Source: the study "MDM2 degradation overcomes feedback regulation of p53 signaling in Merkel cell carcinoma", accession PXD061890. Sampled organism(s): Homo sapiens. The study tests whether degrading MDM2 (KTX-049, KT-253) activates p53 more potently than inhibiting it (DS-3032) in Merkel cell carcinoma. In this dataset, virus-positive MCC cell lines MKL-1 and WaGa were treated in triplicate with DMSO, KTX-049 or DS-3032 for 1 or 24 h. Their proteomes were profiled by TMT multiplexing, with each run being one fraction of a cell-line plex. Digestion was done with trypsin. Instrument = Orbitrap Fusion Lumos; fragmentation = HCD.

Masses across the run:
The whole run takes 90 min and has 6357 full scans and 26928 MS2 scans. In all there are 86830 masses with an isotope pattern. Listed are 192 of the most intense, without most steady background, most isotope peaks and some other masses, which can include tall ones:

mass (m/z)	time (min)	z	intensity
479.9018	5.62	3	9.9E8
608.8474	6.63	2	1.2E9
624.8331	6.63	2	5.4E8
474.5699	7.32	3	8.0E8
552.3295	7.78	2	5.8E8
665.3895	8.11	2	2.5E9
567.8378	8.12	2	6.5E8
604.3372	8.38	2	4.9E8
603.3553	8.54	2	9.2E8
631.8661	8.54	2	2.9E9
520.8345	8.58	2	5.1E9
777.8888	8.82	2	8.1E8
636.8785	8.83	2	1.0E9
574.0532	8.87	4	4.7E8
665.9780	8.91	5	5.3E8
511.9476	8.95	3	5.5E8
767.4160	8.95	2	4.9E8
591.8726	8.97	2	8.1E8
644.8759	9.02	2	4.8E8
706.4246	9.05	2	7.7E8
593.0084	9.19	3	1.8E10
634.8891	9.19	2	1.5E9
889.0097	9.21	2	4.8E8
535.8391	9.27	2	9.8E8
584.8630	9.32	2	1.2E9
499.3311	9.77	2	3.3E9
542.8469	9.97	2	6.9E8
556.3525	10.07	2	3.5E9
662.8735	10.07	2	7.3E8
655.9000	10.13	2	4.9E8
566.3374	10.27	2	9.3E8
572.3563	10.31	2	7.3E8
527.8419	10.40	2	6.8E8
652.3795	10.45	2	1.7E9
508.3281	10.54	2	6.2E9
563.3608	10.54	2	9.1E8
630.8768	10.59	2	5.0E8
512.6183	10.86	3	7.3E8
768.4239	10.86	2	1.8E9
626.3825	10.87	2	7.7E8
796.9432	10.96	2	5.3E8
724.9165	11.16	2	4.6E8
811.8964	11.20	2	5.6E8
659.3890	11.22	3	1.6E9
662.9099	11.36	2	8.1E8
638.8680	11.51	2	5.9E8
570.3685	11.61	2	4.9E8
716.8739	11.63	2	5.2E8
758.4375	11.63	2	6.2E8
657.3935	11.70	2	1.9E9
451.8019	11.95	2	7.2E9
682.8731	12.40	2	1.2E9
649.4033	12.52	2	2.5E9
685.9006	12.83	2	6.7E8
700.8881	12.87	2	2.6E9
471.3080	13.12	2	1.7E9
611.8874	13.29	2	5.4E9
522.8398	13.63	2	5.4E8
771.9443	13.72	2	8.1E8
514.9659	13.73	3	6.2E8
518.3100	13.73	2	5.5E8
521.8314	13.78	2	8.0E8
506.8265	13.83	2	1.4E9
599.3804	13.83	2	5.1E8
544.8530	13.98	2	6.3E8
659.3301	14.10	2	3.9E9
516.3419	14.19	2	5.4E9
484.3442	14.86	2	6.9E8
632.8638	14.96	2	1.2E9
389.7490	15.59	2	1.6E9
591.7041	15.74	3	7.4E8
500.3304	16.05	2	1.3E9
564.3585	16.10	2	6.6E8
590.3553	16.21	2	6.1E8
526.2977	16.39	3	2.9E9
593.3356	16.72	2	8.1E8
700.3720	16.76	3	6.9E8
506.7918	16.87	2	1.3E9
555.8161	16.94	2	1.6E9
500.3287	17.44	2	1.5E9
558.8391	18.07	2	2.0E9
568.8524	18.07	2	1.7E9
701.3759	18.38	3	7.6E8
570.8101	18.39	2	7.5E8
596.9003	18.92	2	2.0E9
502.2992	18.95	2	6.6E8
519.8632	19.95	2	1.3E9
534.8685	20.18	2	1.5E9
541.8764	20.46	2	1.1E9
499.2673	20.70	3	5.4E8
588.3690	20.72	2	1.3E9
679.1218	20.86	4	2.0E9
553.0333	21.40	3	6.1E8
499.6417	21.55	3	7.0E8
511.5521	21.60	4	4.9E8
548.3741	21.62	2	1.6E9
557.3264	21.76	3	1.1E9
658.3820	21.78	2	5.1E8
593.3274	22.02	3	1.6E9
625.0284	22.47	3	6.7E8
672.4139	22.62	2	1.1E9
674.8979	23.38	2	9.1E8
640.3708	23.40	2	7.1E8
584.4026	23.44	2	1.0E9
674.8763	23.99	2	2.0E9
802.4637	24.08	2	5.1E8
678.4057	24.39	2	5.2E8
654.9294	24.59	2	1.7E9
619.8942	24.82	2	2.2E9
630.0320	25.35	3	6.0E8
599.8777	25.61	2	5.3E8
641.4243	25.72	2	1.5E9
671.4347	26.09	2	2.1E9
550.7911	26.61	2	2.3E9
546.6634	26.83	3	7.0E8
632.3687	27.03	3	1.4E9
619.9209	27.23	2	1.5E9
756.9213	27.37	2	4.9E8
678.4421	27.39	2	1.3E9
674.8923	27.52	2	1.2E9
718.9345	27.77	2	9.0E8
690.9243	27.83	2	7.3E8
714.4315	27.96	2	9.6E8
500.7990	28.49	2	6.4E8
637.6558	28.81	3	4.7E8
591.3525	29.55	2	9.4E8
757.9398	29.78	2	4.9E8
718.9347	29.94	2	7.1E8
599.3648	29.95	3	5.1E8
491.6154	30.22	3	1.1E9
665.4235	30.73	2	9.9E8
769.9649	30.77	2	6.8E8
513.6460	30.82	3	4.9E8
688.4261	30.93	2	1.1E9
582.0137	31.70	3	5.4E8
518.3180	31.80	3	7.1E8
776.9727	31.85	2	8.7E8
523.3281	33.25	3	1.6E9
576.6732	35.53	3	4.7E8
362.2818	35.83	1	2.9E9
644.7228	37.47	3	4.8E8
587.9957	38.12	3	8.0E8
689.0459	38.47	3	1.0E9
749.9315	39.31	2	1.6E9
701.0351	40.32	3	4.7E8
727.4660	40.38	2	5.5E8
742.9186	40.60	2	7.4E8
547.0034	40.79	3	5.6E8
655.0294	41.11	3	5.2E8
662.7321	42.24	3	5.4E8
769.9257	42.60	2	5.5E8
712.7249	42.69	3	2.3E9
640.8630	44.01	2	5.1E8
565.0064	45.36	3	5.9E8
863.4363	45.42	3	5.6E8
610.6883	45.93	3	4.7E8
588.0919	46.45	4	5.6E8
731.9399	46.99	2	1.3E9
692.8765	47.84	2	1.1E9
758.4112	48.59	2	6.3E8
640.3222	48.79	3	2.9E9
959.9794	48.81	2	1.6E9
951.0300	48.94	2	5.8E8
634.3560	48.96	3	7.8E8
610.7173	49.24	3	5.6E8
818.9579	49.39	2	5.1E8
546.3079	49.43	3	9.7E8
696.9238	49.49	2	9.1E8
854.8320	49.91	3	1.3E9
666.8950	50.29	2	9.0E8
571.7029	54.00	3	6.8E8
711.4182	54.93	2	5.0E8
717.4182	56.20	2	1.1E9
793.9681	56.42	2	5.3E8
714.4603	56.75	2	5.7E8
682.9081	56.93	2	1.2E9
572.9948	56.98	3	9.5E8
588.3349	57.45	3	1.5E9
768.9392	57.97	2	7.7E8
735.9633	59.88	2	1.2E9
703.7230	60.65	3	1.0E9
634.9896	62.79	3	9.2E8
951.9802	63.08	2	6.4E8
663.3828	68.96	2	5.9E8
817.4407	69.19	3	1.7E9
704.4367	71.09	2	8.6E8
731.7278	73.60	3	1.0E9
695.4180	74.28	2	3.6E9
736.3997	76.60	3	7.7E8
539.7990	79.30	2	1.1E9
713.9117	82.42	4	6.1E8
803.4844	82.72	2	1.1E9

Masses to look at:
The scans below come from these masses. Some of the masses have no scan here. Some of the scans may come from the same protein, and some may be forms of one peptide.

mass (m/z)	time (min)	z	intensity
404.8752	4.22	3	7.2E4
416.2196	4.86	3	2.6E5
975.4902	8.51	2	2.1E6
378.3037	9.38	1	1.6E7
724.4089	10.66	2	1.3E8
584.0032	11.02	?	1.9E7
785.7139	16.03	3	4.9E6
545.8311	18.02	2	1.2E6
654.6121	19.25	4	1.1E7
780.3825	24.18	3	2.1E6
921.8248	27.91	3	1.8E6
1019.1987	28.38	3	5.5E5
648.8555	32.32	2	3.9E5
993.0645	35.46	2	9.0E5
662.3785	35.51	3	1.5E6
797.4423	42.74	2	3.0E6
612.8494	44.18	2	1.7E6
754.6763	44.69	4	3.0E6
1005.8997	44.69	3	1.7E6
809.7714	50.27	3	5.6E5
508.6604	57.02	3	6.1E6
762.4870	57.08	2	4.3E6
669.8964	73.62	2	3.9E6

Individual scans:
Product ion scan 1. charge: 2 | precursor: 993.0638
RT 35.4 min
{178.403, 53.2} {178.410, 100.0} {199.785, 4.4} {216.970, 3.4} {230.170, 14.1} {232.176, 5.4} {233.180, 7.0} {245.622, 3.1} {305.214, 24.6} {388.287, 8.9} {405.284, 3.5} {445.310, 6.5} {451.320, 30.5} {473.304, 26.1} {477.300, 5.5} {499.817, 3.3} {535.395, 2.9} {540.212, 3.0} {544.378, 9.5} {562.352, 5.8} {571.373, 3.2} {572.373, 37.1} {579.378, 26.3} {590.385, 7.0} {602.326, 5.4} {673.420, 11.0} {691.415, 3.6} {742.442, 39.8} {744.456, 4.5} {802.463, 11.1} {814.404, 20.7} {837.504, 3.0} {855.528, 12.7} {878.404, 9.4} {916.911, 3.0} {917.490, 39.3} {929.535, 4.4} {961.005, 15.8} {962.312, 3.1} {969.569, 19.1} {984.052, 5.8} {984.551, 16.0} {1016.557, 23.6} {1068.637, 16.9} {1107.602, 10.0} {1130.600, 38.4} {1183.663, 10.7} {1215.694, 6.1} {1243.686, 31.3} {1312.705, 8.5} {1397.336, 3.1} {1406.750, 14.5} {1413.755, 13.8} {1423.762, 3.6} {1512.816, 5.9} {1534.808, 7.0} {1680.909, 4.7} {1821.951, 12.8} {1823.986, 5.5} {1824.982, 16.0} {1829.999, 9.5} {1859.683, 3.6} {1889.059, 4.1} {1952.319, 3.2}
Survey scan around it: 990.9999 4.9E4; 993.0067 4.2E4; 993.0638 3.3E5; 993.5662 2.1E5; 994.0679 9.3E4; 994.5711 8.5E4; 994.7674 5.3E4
Peak annotations:
tag ion 305.214
a2+ 445.310
y1+ 451.320
b2+ 473.304
a3+ 544.378
y2-NH3+ 562.352
b3+ 572.373
y2+ 579.378
b4+ 673.420
y3+ 742.442
b5+ 802.463
y4+ 855.528
b6+ 917.490
y5+ 969.569
p-H2O++ 984.052
p-NH3++ 984.551
b7+ 1016.557
y6+ 1068.637
b8+ 1130.600
y7+ 1183.663
a9+ 1215.694
b9+ 1243.686
y8+ 1312.705
b10+ 1406.750
y9+ 1413.755
y10+ 1512.816
b11+ 1534.808
Interpretation: [TMTpro]-PAVTEDVNIYQK[TMTpro]
Assignment confidence: 99%
From: Zinc finger protein castor homolog 1 (CASZ1, Q86V15)

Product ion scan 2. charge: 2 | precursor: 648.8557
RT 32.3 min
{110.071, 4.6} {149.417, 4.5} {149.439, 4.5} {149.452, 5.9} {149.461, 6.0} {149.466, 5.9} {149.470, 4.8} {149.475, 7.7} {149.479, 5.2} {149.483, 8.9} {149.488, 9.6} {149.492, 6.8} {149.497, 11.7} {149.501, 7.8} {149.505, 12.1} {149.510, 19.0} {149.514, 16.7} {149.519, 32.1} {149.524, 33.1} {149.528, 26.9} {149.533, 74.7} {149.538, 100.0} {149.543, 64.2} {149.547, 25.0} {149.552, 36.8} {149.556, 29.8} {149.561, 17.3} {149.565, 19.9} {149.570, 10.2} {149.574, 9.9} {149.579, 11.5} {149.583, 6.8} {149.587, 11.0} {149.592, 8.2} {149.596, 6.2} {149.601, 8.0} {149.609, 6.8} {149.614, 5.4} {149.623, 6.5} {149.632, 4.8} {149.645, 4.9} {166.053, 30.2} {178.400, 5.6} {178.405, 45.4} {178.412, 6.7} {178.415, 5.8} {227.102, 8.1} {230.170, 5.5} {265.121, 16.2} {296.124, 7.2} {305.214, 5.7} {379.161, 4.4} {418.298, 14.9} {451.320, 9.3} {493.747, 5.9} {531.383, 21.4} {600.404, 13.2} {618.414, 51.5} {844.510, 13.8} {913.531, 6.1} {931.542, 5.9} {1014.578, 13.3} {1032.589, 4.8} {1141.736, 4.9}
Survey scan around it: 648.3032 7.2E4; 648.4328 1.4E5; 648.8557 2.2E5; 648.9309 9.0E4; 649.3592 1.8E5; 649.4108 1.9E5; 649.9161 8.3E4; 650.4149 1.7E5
Peak annotations:
y1+ 166.053
y2+ 265.121
tag ion 305.214
b1+ 418.298
b2+ 531.383
b3-H2O+ 600.404
b3+ 618.414
b5+ 844.510
b6-H2O+ 913.531
b6+ 931.542
b7-H2O+ 1014.578
b7+ 1032.589
Interpretation: [TMTpro]-LISPESTVM[Oxidation]
Assignment confidence: 99%
From: Desmoplakin (DSP, P15924)

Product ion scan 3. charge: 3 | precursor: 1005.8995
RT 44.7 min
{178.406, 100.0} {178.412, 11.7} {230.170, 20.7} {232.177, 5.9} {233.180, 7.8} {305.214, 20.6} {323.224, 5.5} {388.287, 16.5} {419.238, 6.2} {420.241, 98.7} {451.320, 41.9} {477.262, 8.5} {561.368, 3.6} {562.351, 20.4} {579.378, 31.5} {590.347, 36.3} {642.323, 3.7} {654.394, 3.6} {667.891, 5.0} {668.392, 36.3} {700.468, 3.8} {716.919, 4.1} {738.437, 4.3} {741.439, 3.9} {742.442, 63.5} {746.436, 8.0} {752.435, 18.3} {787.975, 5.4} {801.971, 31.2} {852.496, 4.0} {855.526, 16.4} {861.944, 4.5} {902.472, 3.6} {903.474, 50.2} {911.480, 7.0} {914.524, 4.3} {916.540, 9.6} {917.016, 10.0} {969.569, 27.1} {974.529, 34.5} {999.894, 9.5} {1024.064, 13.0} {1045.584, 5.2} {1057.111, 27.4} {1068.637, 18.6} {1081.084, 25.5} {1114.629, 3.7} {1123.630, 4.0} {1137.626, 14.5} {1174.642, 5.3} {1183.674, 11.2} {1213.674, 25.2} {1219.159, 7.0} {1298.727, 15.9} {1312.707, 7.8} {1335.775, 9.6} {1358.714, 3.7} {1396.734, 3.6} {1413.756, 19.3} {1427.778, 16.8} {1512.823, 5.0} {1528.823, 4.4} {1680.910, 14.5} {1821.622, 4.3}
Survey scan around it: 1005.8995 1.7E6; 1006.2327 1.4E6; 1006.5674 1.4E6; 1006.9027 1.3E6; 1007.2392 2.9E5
Against scan 1, the neutral mass is about 1030.56 Da heavier. Shared peaks include that scan's y3+, y4+, y5+, y6+, y7+, y8+, y9+ and y10+.
Peak annotations:
tag ion 305.214
b1+ 420.241
y1+ 451.320
b2+ 477.262
y2-H2O+ 561.368
a3+ 562.351
y2+ 579.378
b3+ 590.347
b7++ 668.392
int. K[TMTpro]PAV 700.468
b8++ 716.919
y3+ 742.442
int. PTDK[TMTpro] 746.436
b9++ 752.435
b10++ 801.971
b11++ 852.496
y4+ 855.526
b6+ 903.474
int. PTDK[TMTpro]PA 914.524
b12++ 917.016
y5+ 969.569
b13++ 974.529
p-H2O+++ 999.894
b14++ 1024.064
y13++ 1057.111
y6+ 1068.637
b15++ 1081.084
y14++ 1114.629
b16++ 1137.626
y7+ 1183.674
y16++ 1213.674
b17++ 1219.159
y18++ 1298.727
y8+ 1312.707
b7+ 1335.775
y9-NH3+ 1396.734
y9+ 1413.756
y10+ 1512.823
y12+ 1680.910
Interpretation: [TMTpro]-N[Deamidated]GLPTDK[TMTpro]PAVTEDVNIYQK[TMTpro]
Assignment confidence: 99%
From: Zinc finger protein castor homolog 1 (CASZ1, Q86V15)

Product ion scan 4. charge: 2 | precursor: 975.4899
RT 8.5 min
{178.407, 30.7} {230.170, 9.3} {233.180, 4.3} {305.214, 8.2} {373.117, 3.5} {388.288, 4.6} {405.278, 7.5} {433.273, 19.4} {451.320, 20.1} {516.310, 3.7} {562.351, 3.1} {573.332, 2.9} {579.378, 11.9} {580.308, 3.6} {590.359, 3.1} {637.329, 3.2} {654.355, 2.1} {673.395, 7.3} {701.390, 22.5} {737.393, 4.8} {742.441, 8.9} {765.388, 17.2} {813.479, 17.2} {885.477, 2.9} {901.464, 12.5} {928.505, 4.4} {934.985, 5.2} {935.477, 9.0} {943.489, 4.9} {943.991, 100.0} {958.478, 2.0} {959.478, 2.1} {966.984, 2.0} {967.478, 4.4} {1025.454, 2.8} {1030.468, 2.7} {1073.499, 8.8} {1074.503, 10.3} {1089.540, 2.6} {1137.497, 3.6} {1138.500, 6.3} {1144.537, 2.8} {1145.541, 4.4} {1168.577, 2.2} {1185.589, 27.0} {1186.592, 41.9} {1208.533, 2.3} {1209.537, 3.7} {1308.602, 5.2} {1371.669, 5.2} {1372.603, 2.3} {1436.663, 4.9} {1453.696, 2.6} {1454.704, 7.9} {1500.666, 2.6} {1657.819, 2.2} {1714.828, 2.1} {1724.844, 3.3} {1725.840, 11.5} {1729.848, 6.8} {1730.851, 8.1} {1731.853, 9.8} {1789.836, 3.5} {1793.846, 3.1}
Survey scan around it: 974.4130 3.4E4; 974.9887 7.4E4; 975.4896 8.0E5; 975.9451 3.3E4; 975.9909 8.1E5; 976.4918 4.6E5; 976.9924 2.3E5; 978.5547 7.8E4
Peak annotations:
tag ion 305.214
int. PC[Carbamidomethyl]D 373.117
a1+ 405.278
b1+ 433.273
y1+ 451.320
b2-CH4SO+ 516.310
y2-NH3+ 562.351
b3-CH4SO+ 573.332
y2+ 579.378
b2+ 580.308
b3+ 637.329
b4-CH4SO+ 701.390
a4+ 737.393
y3+ 742.441
b4+ 765.388
y4+ 813.479
y5+ 928.505
p-CH4SO++ 943.489
b6-CH4SO+ 958.478
b6-CH4SO+ iso1 959.478
p-NH3++ 966.984
p-NH3++ iso1 967.478
b7-CH4SO+ 1073.499
b7-CH4SO+ iso1 1074.503
b7+ 1137.497
b8-CH4SO+ 1144.537
y7+ 1185.589
b8+ 1208.533
y10-CH4SO+ 1453.696
y10-NH3+ 1500.666
Interpretation: [TMTpro]-QM[Oxidation]GQPC[Carbamidomethyl]DAYQK[TMTpro]
Assignment confidence: 99%
From: Desmoplakin (DSP, P15924)

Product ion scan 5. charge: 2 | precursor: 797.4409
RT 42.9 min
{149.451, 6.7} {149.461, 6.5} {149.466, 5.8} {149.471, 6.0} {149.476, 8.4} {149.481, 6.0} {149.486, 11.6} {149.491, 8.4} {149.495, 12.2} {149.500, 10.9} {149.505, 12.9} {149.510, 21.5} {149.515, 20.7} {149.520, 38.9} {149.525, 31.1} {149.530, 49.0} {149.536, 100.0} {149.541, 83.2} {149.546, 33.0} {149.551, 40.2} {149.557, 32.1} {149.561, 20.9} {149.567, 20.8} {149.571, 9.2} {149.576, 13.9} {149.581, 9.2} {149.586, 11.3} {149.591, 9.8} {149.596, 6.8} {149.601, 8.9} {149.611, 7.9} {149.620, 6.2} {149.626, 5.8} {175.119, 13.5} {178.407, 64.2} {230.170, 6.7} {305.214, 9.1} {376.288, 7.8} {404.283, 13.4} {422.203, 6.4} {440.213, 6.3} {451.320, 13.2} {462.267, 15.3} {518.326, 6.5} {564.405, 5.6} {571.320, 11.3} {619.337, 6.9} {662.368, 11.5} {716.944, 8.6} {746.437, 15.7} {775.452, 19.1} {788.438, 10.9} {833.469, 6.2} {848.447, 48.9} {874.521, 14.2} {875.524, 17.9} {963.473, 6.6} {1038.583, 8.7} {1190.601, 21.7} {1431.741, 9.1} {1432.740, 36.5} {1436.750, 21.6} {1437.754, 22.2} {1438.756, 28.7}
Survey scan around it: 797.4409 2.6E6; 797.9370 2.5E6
Peak annotations:
y1+ 175.119
tag ion 305.214
a1+ 376.288
b1+ 404.283
y4+ 462.267
b2+ 518.326
b4+ 746.437
p-H2O++ 788.438
b5+ 833.469
y8+ 848.447
y9+ 963.473
y11+ 1190.601
Interpretation: [TMTpro]-VNLDSLGESISR
Assignment confidence: 90%
From: Guanylate cyclase soluble subunit alpha-2 (GUCY1A2, P33402)

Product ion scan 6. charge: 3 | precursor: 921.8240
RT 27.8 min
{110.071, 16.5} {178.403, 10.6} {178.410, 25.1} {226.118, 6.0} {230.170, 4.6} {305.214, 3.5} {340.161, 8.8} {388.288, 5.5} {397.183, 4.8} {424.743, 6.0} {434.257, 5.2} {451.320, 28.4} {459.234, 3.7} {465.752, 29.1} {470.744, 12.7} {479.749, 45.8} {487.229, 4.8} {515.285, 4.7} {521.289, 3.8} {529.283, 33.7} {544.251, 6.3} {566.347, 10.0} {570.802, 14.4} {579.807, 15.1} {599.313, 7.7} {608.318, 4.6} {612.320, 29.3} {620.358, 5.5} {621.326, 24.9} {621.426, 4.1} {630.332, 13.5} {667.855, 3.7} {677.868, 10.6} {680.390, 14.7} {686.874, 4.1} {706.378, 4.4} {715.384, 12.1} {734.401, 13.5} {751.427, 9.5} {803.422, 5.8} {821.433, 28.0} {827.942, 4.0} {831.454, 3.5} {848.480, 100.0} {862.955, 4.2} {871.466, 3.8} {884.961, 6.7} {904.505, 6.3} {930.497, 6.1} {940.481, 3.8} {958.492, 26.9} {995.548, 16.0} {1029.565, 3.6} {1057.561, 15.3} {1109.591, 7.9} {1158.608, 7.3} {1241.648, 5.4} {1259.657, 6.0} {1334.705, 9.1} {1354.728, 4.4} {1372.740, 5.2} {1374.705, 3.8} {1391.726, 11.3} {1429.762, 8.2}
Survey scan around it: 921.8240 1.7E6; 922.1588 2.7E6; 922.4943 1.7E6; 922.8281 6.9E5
Peak annotations:
immonium H 110.071
int. PQ 226.118
tag ion 305.214
int. PQN 340.161
int. GPQN 397.183
y5++ 424.743
b1+ 434.257
y1+ 451.320
b6-H2O++ 470.744
b6++ 479.749
int. PQNF 487.229
b2+ 521.289
b7++ 529.283
y2+ 566.347
b8-H2O++ 570.802
b8++ 579.807
b3+ 620.358
b9-H2O++ 621.326
b9++ 630.332
y9++ 667.855
b10-H2O++ 677.868
y3+ 680.390
b10++ 686.874
b11-H2O++ 706.378
b11++ 715.384
b4+ 734.401
y4+ 751.427
b5+ 821.433
b13++ 827.942
y5-NH3+ 831.454
y5+ 848.480
b14++ 884.961
a6+ 930.497
b6-H2O+ 940.481
b6+ 958.492
y6+ 995.548
a7+ 1029.565
b7+ 1057.561
y7+ 1109.591
b8+ 1158.608
b9-H2O+ 1241.648
b9+ 1259.657
y9+ 1334.705
b10-H2O+ 1354.728
b10+ 1372.740
y10-NH3+ 1374.705
y10+ 1391.726
b11+ 1429.762
Interpretation: [TMTpro]-ESVNSHVTTLGPQNFPANDK[TMTpro]
Assignment confidence: 99%
From: DnaJ homolog subfamily C member 10 (DNAJC10, Q8IXB1)

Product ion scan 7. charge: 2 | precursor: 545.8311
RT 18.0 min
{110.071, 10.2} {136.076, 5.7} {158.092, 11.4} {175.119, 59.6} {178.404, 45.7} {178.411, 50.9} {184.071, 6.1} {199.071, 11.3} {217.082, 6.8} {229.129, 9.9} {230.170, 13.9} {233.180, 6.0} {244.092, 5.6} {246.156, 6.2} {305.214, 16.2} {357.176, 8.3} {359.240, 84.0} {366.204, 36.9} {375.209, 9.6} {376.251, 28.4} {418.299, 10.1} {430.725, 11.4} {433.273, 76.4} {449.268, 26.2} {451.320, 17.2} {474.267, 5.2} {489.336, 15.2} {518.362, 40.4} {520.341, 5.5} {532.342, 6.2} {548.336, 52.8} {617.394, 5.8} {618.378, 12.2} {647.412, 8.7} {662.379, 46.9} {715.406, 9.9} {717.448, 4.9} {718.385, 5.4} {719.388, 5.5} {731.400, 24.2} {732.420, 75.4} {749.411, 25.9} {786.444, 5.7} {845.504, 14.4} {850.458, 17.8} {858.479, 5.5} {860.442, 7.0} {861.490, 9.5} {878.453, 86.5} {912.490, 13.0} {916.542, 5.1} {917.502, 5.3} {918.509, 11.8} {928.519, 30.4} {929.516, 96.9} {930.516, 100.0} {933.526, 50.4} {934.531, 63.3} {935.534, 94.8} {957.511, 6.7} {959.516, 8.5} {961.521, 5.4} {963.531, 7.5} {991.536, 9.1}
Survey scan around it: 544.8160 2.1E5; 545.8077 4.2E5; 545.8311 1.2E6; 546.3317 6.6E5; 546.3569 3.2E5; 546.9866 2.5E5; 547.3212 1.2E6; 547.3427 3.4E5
Peak annotations:
y1-NH3+ 158.092
y1+ 175.119
y2-NH3+ 229.129
y2+ 246.156
tag ion 305.214
int. LQD 357.176
y3+ 359.240
b1+ 376.251
y4+ 474.267
b2+ 489.336
b3+ 617.394
y6+ 715.406
b4+ 732.420
b5+ 845.504
b6+ 916.542
Interpretation: [TMTpro]-ALQDLAR
Assignment confidence: 99%
From: Uncharacterized protein KIAA2013 (KIAA2013, Q8IYS2)

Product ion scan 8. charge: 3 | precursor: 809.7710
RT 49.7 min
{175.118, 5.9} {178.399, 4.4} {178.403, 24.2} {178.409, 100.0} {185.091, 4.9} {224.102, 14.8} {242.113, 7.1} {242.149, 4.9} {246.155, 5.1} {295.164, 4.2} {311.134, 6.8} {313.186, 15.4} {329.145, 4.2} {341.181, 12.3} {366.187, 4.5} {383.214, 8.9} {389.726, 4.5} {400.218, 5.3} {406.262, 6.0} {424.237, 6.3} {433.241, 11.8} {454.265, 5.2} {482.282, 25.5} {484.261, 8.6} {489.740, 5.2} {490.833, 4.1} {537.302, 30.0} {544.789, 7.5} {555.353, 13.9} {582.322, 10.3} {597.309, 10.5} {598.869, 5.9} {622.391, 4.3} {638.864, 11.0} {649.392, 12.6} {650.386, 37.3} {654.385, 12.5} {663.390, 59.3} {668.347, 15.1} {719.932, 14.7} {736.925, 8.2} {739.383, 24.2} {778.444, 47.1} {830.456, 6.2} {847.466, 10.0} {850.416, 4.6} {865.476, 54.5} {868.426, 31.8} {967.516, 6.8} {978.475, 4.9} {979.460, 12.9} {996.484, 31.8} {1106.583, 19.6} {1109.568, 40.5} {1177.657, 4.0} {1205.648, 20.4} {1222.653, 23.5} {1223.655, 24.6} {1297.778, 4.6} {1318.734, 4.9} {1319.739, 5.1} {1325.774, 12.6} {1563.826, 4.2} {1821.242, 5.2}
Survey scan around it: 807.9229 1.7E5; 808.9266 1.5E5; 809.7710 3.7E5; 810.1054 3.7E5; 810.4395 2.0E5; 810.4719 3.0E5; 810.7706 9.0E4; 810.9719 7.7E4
Peak annotations:
y1+ 175.118
int. SP 185.091
int. PSG-H2O 224.102
int. PSG 242.113
int. IQ 242.149
y2+ 246.155
int. QEA-H2O 311.134
int. QEA 329.145
int. PSGV 341.181
y3-NH3+ 366.187
y3+ 383.214
b1+ 406.262
int. PSGVI 454.265
y4+ 482.282
y9-H2O++ 489.740
b2+ 537.302
y5+ 597.309
a3+ 622.391
b3+ 650.386
y6+ 668.347
y7+ 739.383
b4+ 778.444
b5-H2O+ 847.466
y8-H2O+ 850.416
b5+ 865.476
y8+ 868.426
y9-H2O+ 978.475
y9-NH3+ 979.460
y9+ 996.484
b8+ 1106.583
y10+ 1109.568
a9+ 1177.657
b9+ 1205.648
y11+ 1222.653
y11+ iso1 1223.655
b10+ 1318.734
b10+ iso1 1319.739
Interpretation: [TMTpro]-TMIQSPSGVILQEAADVHAR
Assignment confidence: 99%
From: Desmoplakin (DSP, P15924)

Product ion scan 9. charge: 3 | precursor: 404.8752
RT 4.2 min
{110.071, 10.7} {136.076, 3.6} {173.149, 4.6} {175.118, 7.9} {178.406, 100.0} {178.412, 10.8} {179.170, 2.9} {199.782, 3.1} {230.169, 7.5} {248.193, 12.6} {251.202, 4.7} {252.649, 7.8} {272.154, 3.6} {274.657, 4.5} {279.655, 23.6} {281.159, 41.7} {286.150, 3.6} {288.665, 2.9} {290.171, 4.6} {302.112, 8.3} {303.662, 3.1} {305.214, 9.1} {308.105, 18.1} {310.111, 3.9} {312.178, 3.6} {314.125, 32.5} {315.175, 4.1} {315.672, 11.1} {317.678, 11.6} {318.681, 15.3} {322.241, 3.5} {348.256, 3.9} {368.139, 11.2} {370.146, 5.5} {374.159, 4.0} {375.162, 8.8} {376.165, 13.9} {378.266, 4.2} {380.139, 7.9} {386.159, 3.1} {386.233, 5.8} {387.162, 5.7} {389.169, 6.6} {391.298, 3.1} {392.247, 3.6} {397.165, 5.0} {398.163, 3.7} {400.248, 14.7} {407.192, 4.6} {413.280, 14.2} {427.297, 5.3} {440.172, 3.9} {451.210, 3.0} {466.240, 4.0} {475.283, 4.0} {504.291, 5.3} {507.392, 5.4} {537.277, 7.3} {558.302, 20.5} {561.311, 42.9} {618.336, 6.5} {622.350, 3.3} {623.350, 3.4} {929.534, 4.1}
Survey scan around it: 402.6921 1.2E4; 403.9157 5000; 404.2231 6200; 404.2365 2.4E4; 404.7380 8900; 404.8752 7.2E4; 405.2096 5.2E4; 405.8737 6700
Peak annotations:
immonium H 110.071
immonium Y 136.076
y1+ 175.118
y2-NH3+ 286.150
tag ion 305.214
b1+ 392.247
y3+ 466.240
b2-CH4SO+ 475.283
y4+ 537.277
Interpretation: [TMTpro]-SM[Oxidation]HAYQR
Assignment confidence: 90%
From: Trichoplein keratin filament-binding protein (TCHP, Q9BT92)

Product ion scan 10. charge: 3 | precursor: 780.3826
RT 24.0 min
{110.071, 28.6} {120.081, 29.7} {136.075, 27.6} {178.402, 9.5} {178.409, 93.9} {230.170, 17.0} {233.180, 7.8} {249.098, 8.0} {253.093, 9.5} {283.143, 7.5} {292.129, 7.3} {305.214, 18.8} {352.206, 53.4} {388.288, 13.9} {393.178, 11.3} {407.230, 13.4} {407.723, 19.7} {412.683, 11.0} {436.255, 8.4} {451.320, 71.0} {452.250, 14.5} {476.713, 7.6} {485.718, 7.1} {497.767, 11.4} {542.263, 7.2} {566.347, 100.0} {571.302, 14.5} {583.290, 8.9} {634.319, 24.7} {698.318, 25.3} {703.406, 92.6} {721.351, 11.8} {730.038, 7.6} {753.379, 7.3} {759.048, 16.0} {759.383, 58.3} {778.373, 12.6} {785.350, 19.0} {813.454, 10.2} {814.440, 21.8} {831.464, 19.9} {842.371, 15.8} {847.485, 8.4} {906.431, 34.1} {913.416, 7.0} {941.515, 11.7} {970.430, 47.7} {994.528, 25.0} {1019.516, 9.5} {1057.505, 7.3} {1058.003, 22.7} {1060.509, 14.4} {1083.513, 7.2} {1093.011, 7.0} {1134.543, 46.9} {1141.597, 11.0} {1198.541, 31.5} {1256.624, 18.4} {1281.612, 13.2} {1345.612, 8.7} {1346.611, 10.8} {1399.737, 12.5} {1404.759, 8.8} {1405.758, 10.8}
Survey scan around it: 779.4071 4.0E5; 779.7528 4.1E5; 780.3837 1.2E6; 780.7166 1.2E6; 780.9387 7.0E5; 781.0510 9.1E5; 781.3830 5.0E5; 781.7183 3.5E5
Peak annotations:
immonium H 110.071
immonium F 120.081
immonium Y 136.075
int. HD 253.093
int. YQ 292.129
tag ion 305.214
y3++ 352.206
y4-H2O++ 407.230
y4-NH3++ 407.723
y1+ 451.320
b1+ 452.250
y5++ 497.767
y2+ 566.347
y6++ 571.302
b2+ 583.290
b3-CH4SO+ 634.319
b3+ 698.318
y3+ 703.406
b4-CH4SO+ 721.351
p-CH4SO+++ 759.048
b5-CH4SO+ 778.373
b4+ 785.350
y4-H2O+ 813.454
y4-NH3+ 814.440
y4+ 831.464
b5+ 842.371
b6-CH4SO+ 906.431
b6+ 970.430
y5+ 994.528
b7-CH4SO+ 1019.516
b7+ 1083.513
b8-CH4SO+ 1134.543
y6+ 1141.597
b8+ 1198.541
y7+ 1256.624
b9-CH4SO+ 1281.612
b9+ 1345.612
b9+ iso1 1346.611
Interpretation: [TMTpro]-M[Oxidation]MDSGQIDFYQHDK[TMTpro]
Assignment confidence: 70%
Not ruled out: [TMTpro]-MM[Oxidation]DSGQIDFYQHDK[TMTpro] - 30%
From: Glucocorticoid modulatory element-binding protein 1 (GMEB1, Q9Y692)

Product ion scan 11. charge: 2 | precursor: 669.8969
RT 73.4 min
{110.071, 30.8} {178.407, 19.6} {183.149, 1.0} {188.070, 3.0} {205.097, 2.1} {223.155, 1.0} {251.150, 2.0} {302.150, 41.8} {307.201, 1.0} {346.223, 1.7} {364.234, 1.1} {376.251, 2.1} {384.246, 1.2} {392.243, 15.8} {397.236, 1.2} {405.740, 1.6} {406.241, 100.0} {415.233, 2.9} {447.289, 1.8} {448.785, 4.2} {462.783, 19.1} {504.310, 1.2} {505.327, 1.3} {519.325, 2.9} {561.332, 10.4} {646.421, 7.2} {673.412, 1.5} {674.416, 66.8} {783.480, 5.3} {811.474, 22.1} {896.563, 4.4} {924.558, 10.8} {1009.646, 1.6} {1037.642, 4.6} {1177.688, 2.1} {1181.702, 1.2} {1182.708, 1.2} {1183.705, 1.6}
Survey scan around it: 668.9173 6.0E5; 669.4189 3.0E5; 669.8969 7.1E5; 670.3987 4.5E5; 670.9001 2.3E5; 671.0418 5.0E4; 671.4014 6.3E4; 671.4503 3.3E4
Peak annotations:
immonium H 110.071
y1+ 205.097
int. LH-CO 223.155
int. LH 251.150
y2+ 302.150
int. LHL 364.234
b1+ 376.251
b6-H2O++ 397.236
b6++ 406.241
y3+ 415.233
b2+ 447.289
b7++ 462.783
b3+ 504.310
b8++ 519.325
b4+ 561.332
a5+ 646.421
b5+ 674.416
a6+ 783.480
b6+ 811.474
a7+ 896.563
b7+ 924.558
a8+ 1009.646
b8+ 1037.642
Interpretation: [TMTpro]-AAGGLHLLPW
Assignment confidence: 99%
From: Uncharacterized protein KIAA2013 (KIAA2013, Q8IYS2)

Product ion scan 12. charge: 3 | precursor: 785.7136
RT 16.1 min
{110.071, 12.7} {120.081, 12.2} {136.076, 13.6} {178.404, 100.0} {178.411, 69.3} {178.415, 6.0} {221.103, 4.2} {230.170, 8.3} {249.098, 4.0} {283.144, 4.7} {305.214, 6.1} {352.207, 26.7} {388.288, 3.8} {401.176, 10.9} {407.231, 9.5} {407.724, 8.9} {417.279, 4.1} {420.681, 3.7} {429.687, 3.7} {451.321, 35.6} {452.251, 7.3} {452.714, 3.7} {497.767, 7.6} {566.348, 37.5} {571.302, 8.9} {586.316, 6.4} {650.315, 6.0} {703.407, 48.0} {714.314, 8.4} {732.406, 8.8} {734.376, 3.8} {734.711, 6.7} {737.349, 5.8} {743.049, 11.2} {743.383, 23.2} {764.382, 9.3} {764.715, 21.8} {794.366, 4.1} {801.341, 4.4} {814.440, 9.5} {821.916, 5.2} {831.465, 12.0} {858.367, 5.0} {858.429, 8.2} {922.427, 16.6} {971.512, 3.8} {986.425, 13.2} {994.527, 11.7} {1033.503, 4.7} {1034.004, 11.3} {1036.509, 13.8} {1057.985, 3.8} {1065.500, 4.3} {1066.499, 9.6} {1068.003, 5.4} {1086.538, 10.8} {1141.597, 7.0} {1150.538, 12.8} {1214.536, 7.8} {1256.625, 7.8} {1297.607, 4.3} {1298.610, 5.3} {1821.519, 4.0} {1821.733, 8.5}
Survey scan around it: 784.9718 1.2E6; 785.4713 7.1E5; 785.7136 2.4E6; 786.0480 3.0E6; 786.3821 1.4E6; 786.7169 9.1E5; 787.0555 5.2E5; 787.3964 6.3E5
Peak annotations:
immonium H 110.071
immonium F 120.081
immonium Y 136.076
tag ion 305.214
y3++ 352.207
y4-H2O++ 407.231
y4-NH3++ 407.724
y1+ 451.321
b1+ 452.251
y5++ 497.767
y2+ 566.348
y6++ 571.302
b3-CH4SO+ 650.315
y3+ 703.407
b3+ 714.314
b4-CH4SO+ 737.349
p-CH4SO+++ 764.382
p-CH4SO+++ iso1 764.715
b5-CH4SO+ 794.366
b4+ 801.341
y4-NH3+ 814.440
y4+ 831.465
b5+ 858.367
b6-CH4SO+ 922.427
b6+ 986.425
y5+ 994.527
y6+ 1141.597
b8-CH4SO+ 1150.538
b8+ 1214.536
y7+ 1256.625
b9-CH4SO+ 1297.607
b9-CH4SO+ iso1 1298.610
Interpretation: [TMTpro]-M[Oxidation]M[Oxidation]DSGQIDFYQHDK[TMTpro]
Assignment confidence: 99%
From: Glucocorticoid modulatory element-binding protein 1 (GMEB1, Q9Y692)

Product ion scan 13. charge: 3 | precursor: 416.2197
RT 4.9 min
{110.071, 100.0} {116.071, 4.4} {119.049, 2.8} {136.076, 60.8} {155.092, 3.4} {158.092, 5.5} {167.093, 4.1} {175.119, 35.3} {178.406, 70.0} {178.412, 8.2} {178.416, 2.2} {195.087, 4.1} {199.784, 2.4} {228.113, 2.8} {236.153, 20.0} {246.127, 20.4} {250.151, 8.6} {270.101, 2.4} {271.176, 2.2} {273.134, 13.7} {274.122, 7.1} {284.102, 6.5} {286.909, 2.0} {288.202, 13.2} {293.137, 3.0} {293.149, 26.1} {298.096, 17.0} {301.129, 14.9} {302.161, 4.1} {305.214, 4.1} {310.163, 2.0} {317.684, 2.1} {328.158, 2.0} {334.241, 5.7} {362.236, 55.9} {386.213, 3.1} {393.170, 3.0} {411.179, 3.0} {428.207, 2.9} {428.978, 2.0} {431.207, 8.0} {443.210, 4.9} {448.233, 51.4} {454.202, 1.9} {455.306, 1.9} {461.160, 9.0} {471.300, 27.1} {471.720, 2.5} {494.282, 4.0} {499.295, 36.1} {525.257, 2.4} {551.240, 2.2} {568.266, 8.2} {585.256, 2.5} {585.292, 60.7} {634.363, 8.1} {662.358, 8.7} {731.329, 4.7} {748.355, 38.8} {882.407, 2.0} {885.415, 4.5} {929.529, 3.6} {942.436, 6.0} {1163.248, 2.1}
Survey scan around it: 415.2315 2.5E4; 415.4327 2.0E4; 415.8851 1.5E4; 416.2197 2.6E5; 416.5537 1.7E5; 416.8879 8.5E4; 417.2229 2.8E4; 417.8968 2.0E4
Peak annotations:
immonium H 110.071
immonium Y 136.076
y1-NH3+ 158.092
y1+ 175.119
int. C[Carbamidomethyl]L-CO 246.127
b2++ 250.151
int. HC[Carbamidomethyl]-CO 270.101
y2-NH3+ 271.176
int. HY-CO 273.134
int. C[Carbamidomethyl]L 274.122
y2+ 288.202
y4++ 293.149
int. HC[Carbamidomethyl] 298.096
int. HY 301.129
tag ion 305.214
a1+ 334.241
b1+ 362.236
int. HC[Carbamidomethyl]L 411.179
y3-NH3+ 431.207
y6++ 443.210
y3+ 448.233
int. YHC[Carbamidomethyl] 461.160
a2+ 471.300
b2+ 499.295
y4-NH3+ 568.266
y4+ 585.292
a3+ 634.363
b3+ 662.358
y5-NH3+ 731.329
y5+ 748.355
y6+ 885.415
Interpretation: [TMTpro]-GHYHC[Carbamidomethyl]LR
Assignment confidence: 99%
From: Zinc finger protein castor homolog 1 (CASZ1, Q86V15)

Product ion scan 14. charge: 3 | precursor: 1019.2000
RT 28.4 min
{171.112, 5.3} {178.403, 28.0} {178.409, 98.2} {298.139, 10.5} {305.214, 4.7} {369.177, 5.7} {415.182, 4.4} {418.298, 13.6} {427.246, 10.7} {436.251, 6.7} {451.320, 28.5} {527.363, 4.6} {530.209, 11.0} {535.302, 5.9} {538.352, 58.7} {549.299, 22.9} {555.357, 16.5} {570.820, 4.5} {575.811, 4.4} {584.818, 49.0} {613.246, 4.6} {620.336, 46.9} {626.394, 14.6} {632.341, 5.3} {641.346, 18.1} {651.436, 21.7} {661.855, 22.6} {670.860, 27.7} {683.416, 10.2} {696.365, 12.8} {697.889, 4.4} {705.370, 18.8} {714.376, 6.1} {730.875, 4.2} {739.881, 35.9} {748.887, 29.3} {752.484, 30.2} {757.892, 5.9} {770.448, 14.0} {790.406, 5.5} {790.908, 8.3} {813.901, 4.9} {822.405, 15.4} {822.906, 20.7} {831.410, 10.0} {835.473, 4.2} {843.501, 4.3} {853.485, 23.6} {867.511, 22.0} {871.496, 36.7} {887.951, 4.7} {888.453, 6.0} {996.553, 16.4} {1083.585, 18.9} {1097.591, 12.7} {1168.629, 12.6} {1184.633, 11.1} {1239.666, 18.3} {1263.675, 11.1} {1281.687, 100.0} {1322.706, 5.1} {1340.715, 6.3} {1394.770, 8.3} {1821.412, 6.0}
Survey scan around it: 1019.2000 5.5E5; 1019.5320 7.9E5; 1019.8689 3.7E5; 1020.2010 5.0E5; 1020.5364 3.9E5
Peak annotations:
int. PEA 298.139
tag ion 305.214
int. PEAA 369.177
int. STPE 415.182
b1+ 418.298
b6-H2O++ 427.246
b6++ 436.251
y1+ 451.320
a2+ 527.363
int. PTSED 530.209
y2+ 538.352
b8++ 549.299
b2+ 555.357
b9-H2O++ 575.811
b9++ 584.818
b10++ 620.336
b3+ 626.394
y9-H2O++ 632.341
y9++ 641.346
y3+ 651.436
b11-H2O++ 661.855
b11++ 670.860
b4+ 683.416
y10++ 697.889
b12-H2O++ 705.370
b12++ 714.376
b13-H2O++ 748.887
y4+ 752.484
b13++ 757.892
b5+ 770.448
b14-H2O++ 822.405
b14-H2O++ iso1 822.906
b14++ 831.410
a6+ 843.501
b6-H2O+ 853.485
y5+ 867.511
b6+ 871.496
b15++ 887.951
b15++ iso1 888.453
y6+ 996.553
y7+ 1083.585
b8+ 1097.591
b9+ 1168.629
y8+ 1184.633
b10+ 1239.666
y9-H2O+ 1263.675
y9+ 1281.687
b11-H2O+ 1322.706
b11+ 1340.715
y10+ 1394.770
Interpretation: [TMTpro]-LHAGSTPEAATSSM[Oxidation]LPTSEDTLSK[TMTpro]
Assignment confidence: 99%
From: Zinc finger protein castor homolog 1 (CASZ1, Q86V15)

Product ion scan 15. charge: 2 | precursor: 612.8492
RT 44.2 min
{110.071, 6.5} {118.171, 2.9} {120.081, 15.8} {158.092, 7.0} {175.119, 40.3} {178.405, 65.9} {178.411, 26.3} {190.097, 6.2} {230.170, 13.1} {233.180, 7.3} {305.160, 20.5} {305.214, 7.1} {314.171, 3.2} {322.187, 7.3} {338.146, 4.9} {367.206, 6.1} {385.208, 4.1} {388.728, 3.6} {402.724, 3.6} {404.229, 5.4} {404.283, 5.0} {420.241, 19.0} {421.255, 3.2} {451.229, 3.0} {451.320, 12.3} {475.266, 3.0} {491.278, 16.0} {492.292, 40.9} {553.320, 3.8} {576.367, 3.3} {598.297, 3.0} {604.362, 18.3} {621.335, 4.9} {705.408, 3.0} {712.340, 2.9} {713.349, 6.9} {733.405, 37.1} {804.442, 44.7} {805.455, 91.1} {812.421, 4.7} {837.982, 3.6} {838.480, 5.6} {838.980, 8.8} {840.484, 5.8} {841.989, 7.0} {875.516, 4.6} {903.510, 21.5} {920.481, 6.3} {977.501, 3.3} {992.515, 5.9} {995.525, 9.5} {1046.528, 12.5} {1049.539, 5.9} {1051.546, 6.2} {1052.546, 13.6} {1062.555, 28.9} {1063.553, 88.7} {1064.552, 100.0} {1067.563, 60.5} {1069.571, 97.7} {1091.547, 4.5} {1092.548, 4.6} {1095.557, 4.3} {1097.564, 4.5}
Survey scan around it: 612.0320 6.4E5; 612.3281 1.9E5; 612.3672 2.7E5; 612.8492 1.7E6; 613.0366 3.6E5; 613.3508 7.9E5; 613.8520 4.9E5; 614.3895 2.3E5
Peak annotations:
immonium F 120.081
y1-NH3+ 158.092
y1+ 175.119
y2-NH3+ 305.160
tag ion 305.214
int. ALE 314.171
y2+ 322.187
int. ALEA 385.208
y3-NH3+ 404.229
b1+ 420.241
y3+ 421.255
y4-NH3+ 475.266
b2+ 491.278
y4+ 492.292
a3+ 576.367
b3+ 604.362
y5+ 621.335
a4+ 705.408
b4+ 733.405
b5+ 804.442
y7+ 805.455
a6+ 875.516
b6+ 903.510
Interpretation: [TMTpro]-DALEAVFR
Assignment confidence: 99%
From: Isoform 5 of Dynein axonemal assembly factor 3 (DNAAF3, Q8N9W5-7) (or a close relative)

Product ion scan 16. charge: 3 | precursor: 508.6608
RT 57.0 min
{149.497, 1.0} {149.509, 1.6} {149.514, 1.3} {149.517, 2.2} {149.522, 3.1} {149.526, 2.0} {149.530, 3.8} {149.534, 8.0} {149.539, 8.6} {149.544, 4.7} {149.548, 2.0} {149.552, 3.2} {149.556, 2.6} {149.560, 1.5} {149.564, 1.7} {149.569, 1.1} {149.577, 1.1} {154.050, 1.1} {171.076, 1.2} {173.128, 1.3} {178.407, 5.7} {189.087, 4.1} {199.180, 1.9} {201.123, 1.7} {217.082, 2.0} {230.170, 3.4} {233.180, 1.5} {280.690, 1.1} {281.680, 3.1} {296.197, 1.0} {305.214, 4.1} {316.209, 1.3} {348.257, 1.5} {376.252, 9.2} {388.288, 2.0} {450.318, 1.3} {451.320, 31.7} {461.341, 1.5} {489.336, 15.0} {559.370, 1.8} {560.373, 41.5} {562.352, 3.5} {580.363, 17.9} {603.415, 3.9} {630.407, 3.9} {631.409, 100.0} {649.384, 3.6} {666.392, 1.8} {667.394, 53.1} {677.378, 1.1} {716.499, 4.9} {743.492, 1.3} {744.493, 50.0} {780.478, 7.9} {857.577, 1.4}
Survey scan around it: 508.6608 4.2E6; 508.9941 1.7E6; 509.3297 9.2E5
Peak annotations:
int. IS-CO 173.128
int. SE-CO 189.087
int. IS 201.123
int. SE 217.082
y2-H2O++ 281.680
tag ion 305.214
a1+ 348.257
b1+ 376.252
y1+ 451.320
a2+ 461.341
b2+ 489.336
b3+ 560.373
y2-H2O+ 562.352
y2+ 580.363
a4+ 603.415
b4+ 631.409
y3-H2O+ 649.384
y3+ 667.394
a5+ 716.499
b5+ 744.493
y4+ 780.478
b6+ 857.577
Interpretation: [TMTpro]-AIAALISEK[TMTpro]
Assignment confidence: 99%
From: DnaJ homolog subfamily C member 10 (DNAJC10, Q8IXB1)

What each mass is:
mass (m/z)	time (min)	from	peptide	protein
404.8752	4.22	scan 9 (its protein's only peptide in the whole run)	[TMTpro]-SM[Oxidation]HAYQR	TCHP (rests on one peptide)
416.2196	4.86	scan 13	[TMTpro]-GHYHC[Carbamidomethyl]LR	CASZ1
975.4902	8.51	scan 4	[TMTpro]-QM[Oxidation]GQPC[Carbamidomethyl]DAYQK[TMTpro]	DSP
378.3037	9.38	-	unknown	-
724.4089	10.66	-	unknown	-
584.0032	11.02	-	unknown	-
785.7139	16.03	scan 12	[TMTpro]-M[Oxidation]M[Oxidation]DSGQIDFYQHDK[TMTpro]	GMEB1
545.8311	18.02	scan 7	[TMTpro]-ALQDLAR	KIAA2013
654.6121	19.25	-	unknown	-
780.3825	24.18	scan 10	[TMTpro]-M[Oxidation]MDSGQIDFYQHDK[TMTpro] (site uncertain)	GMEB1
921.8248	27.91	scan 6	[TMTpro]-ESVNSHVTTLGPQNFPANDK[TMTpro]	DNAJC10
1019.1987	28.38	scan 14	[TMTpro]-LHAGSTPEAATSSM[Oxidation]LPTSEDTLSK[TMTpro]	CASZ1
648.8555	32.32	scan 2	[TMTpro]-LISPESTVM[Oxidation]	DSP
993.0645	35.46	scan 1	[TMTpro]-PAVTEDVNIYQK[TMTpro]	CASZ1
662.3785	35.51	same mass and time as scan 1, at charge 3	[TMTpro]-PAVTEDVNIYQK[TMTpro]	CASZ1
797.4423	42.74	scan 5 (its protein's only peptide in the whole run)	[TMTpro]-VNLDSLGESISR	GUCY1A2 (rests on one peptide)
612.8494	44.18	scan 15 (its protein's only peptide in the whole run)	[TMTpro]-DALEAVFR	DNAAF3 (or a close relative) (rests on one peptide)
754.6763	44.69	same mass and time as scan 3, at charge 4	[TMTpro]-N[Deamidated]GLPTDK[TMTpro]PAVTEDVNIYQK[TMTpro]	CASZ1
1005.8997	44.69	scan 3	[TMTpro]-N[Deamidated]GLPTDK[TMTpro]PAVTEDVNIYQK[TMTpro]	CASZ1
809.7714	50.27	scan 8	[TMTpro]-TMIQSPSGVILQEAADVHAR	DSP
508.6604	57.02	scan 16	[TMTpro]-AIAALISEK[TMTpro]	DNAJC10
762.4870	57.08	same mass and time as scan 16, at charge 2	[TMTpro]-AIAALISEK[TMTpro]	DNAJC10
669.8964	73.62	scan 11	[TMTpro]-AAGGLHLLPW	KIAA2013

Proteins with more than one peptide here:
- Scans 1, 3, 13 and 14: 4 peptides of Zinc finger protein castor homolog 1 (CASZ1, Q86V15). These scans cover residues 209-232, 448-466 and 1240-1246 of its 1759 residues.
- Scans 2, 4 and 8: 3 peptides of Desmoplakin (DSP, P15924). These scans cover residues 130-140, 983-1002 and 2039-2047 of its 2871 residues.
- Scans 6 and 16: 2 peptides of DnaJ homolog subfamily C member 10 (DNAJC10, Q8IXB1). These scans cover residues 449-468 and 770-778 of its 793 residues.
- Scans 7 and 11: 2 peptides of Uncharacterized protein KIAA2013 (KIAA2013, Q8IYS2). These scans cover residues 43-52 and 310-316 of its 634 residues.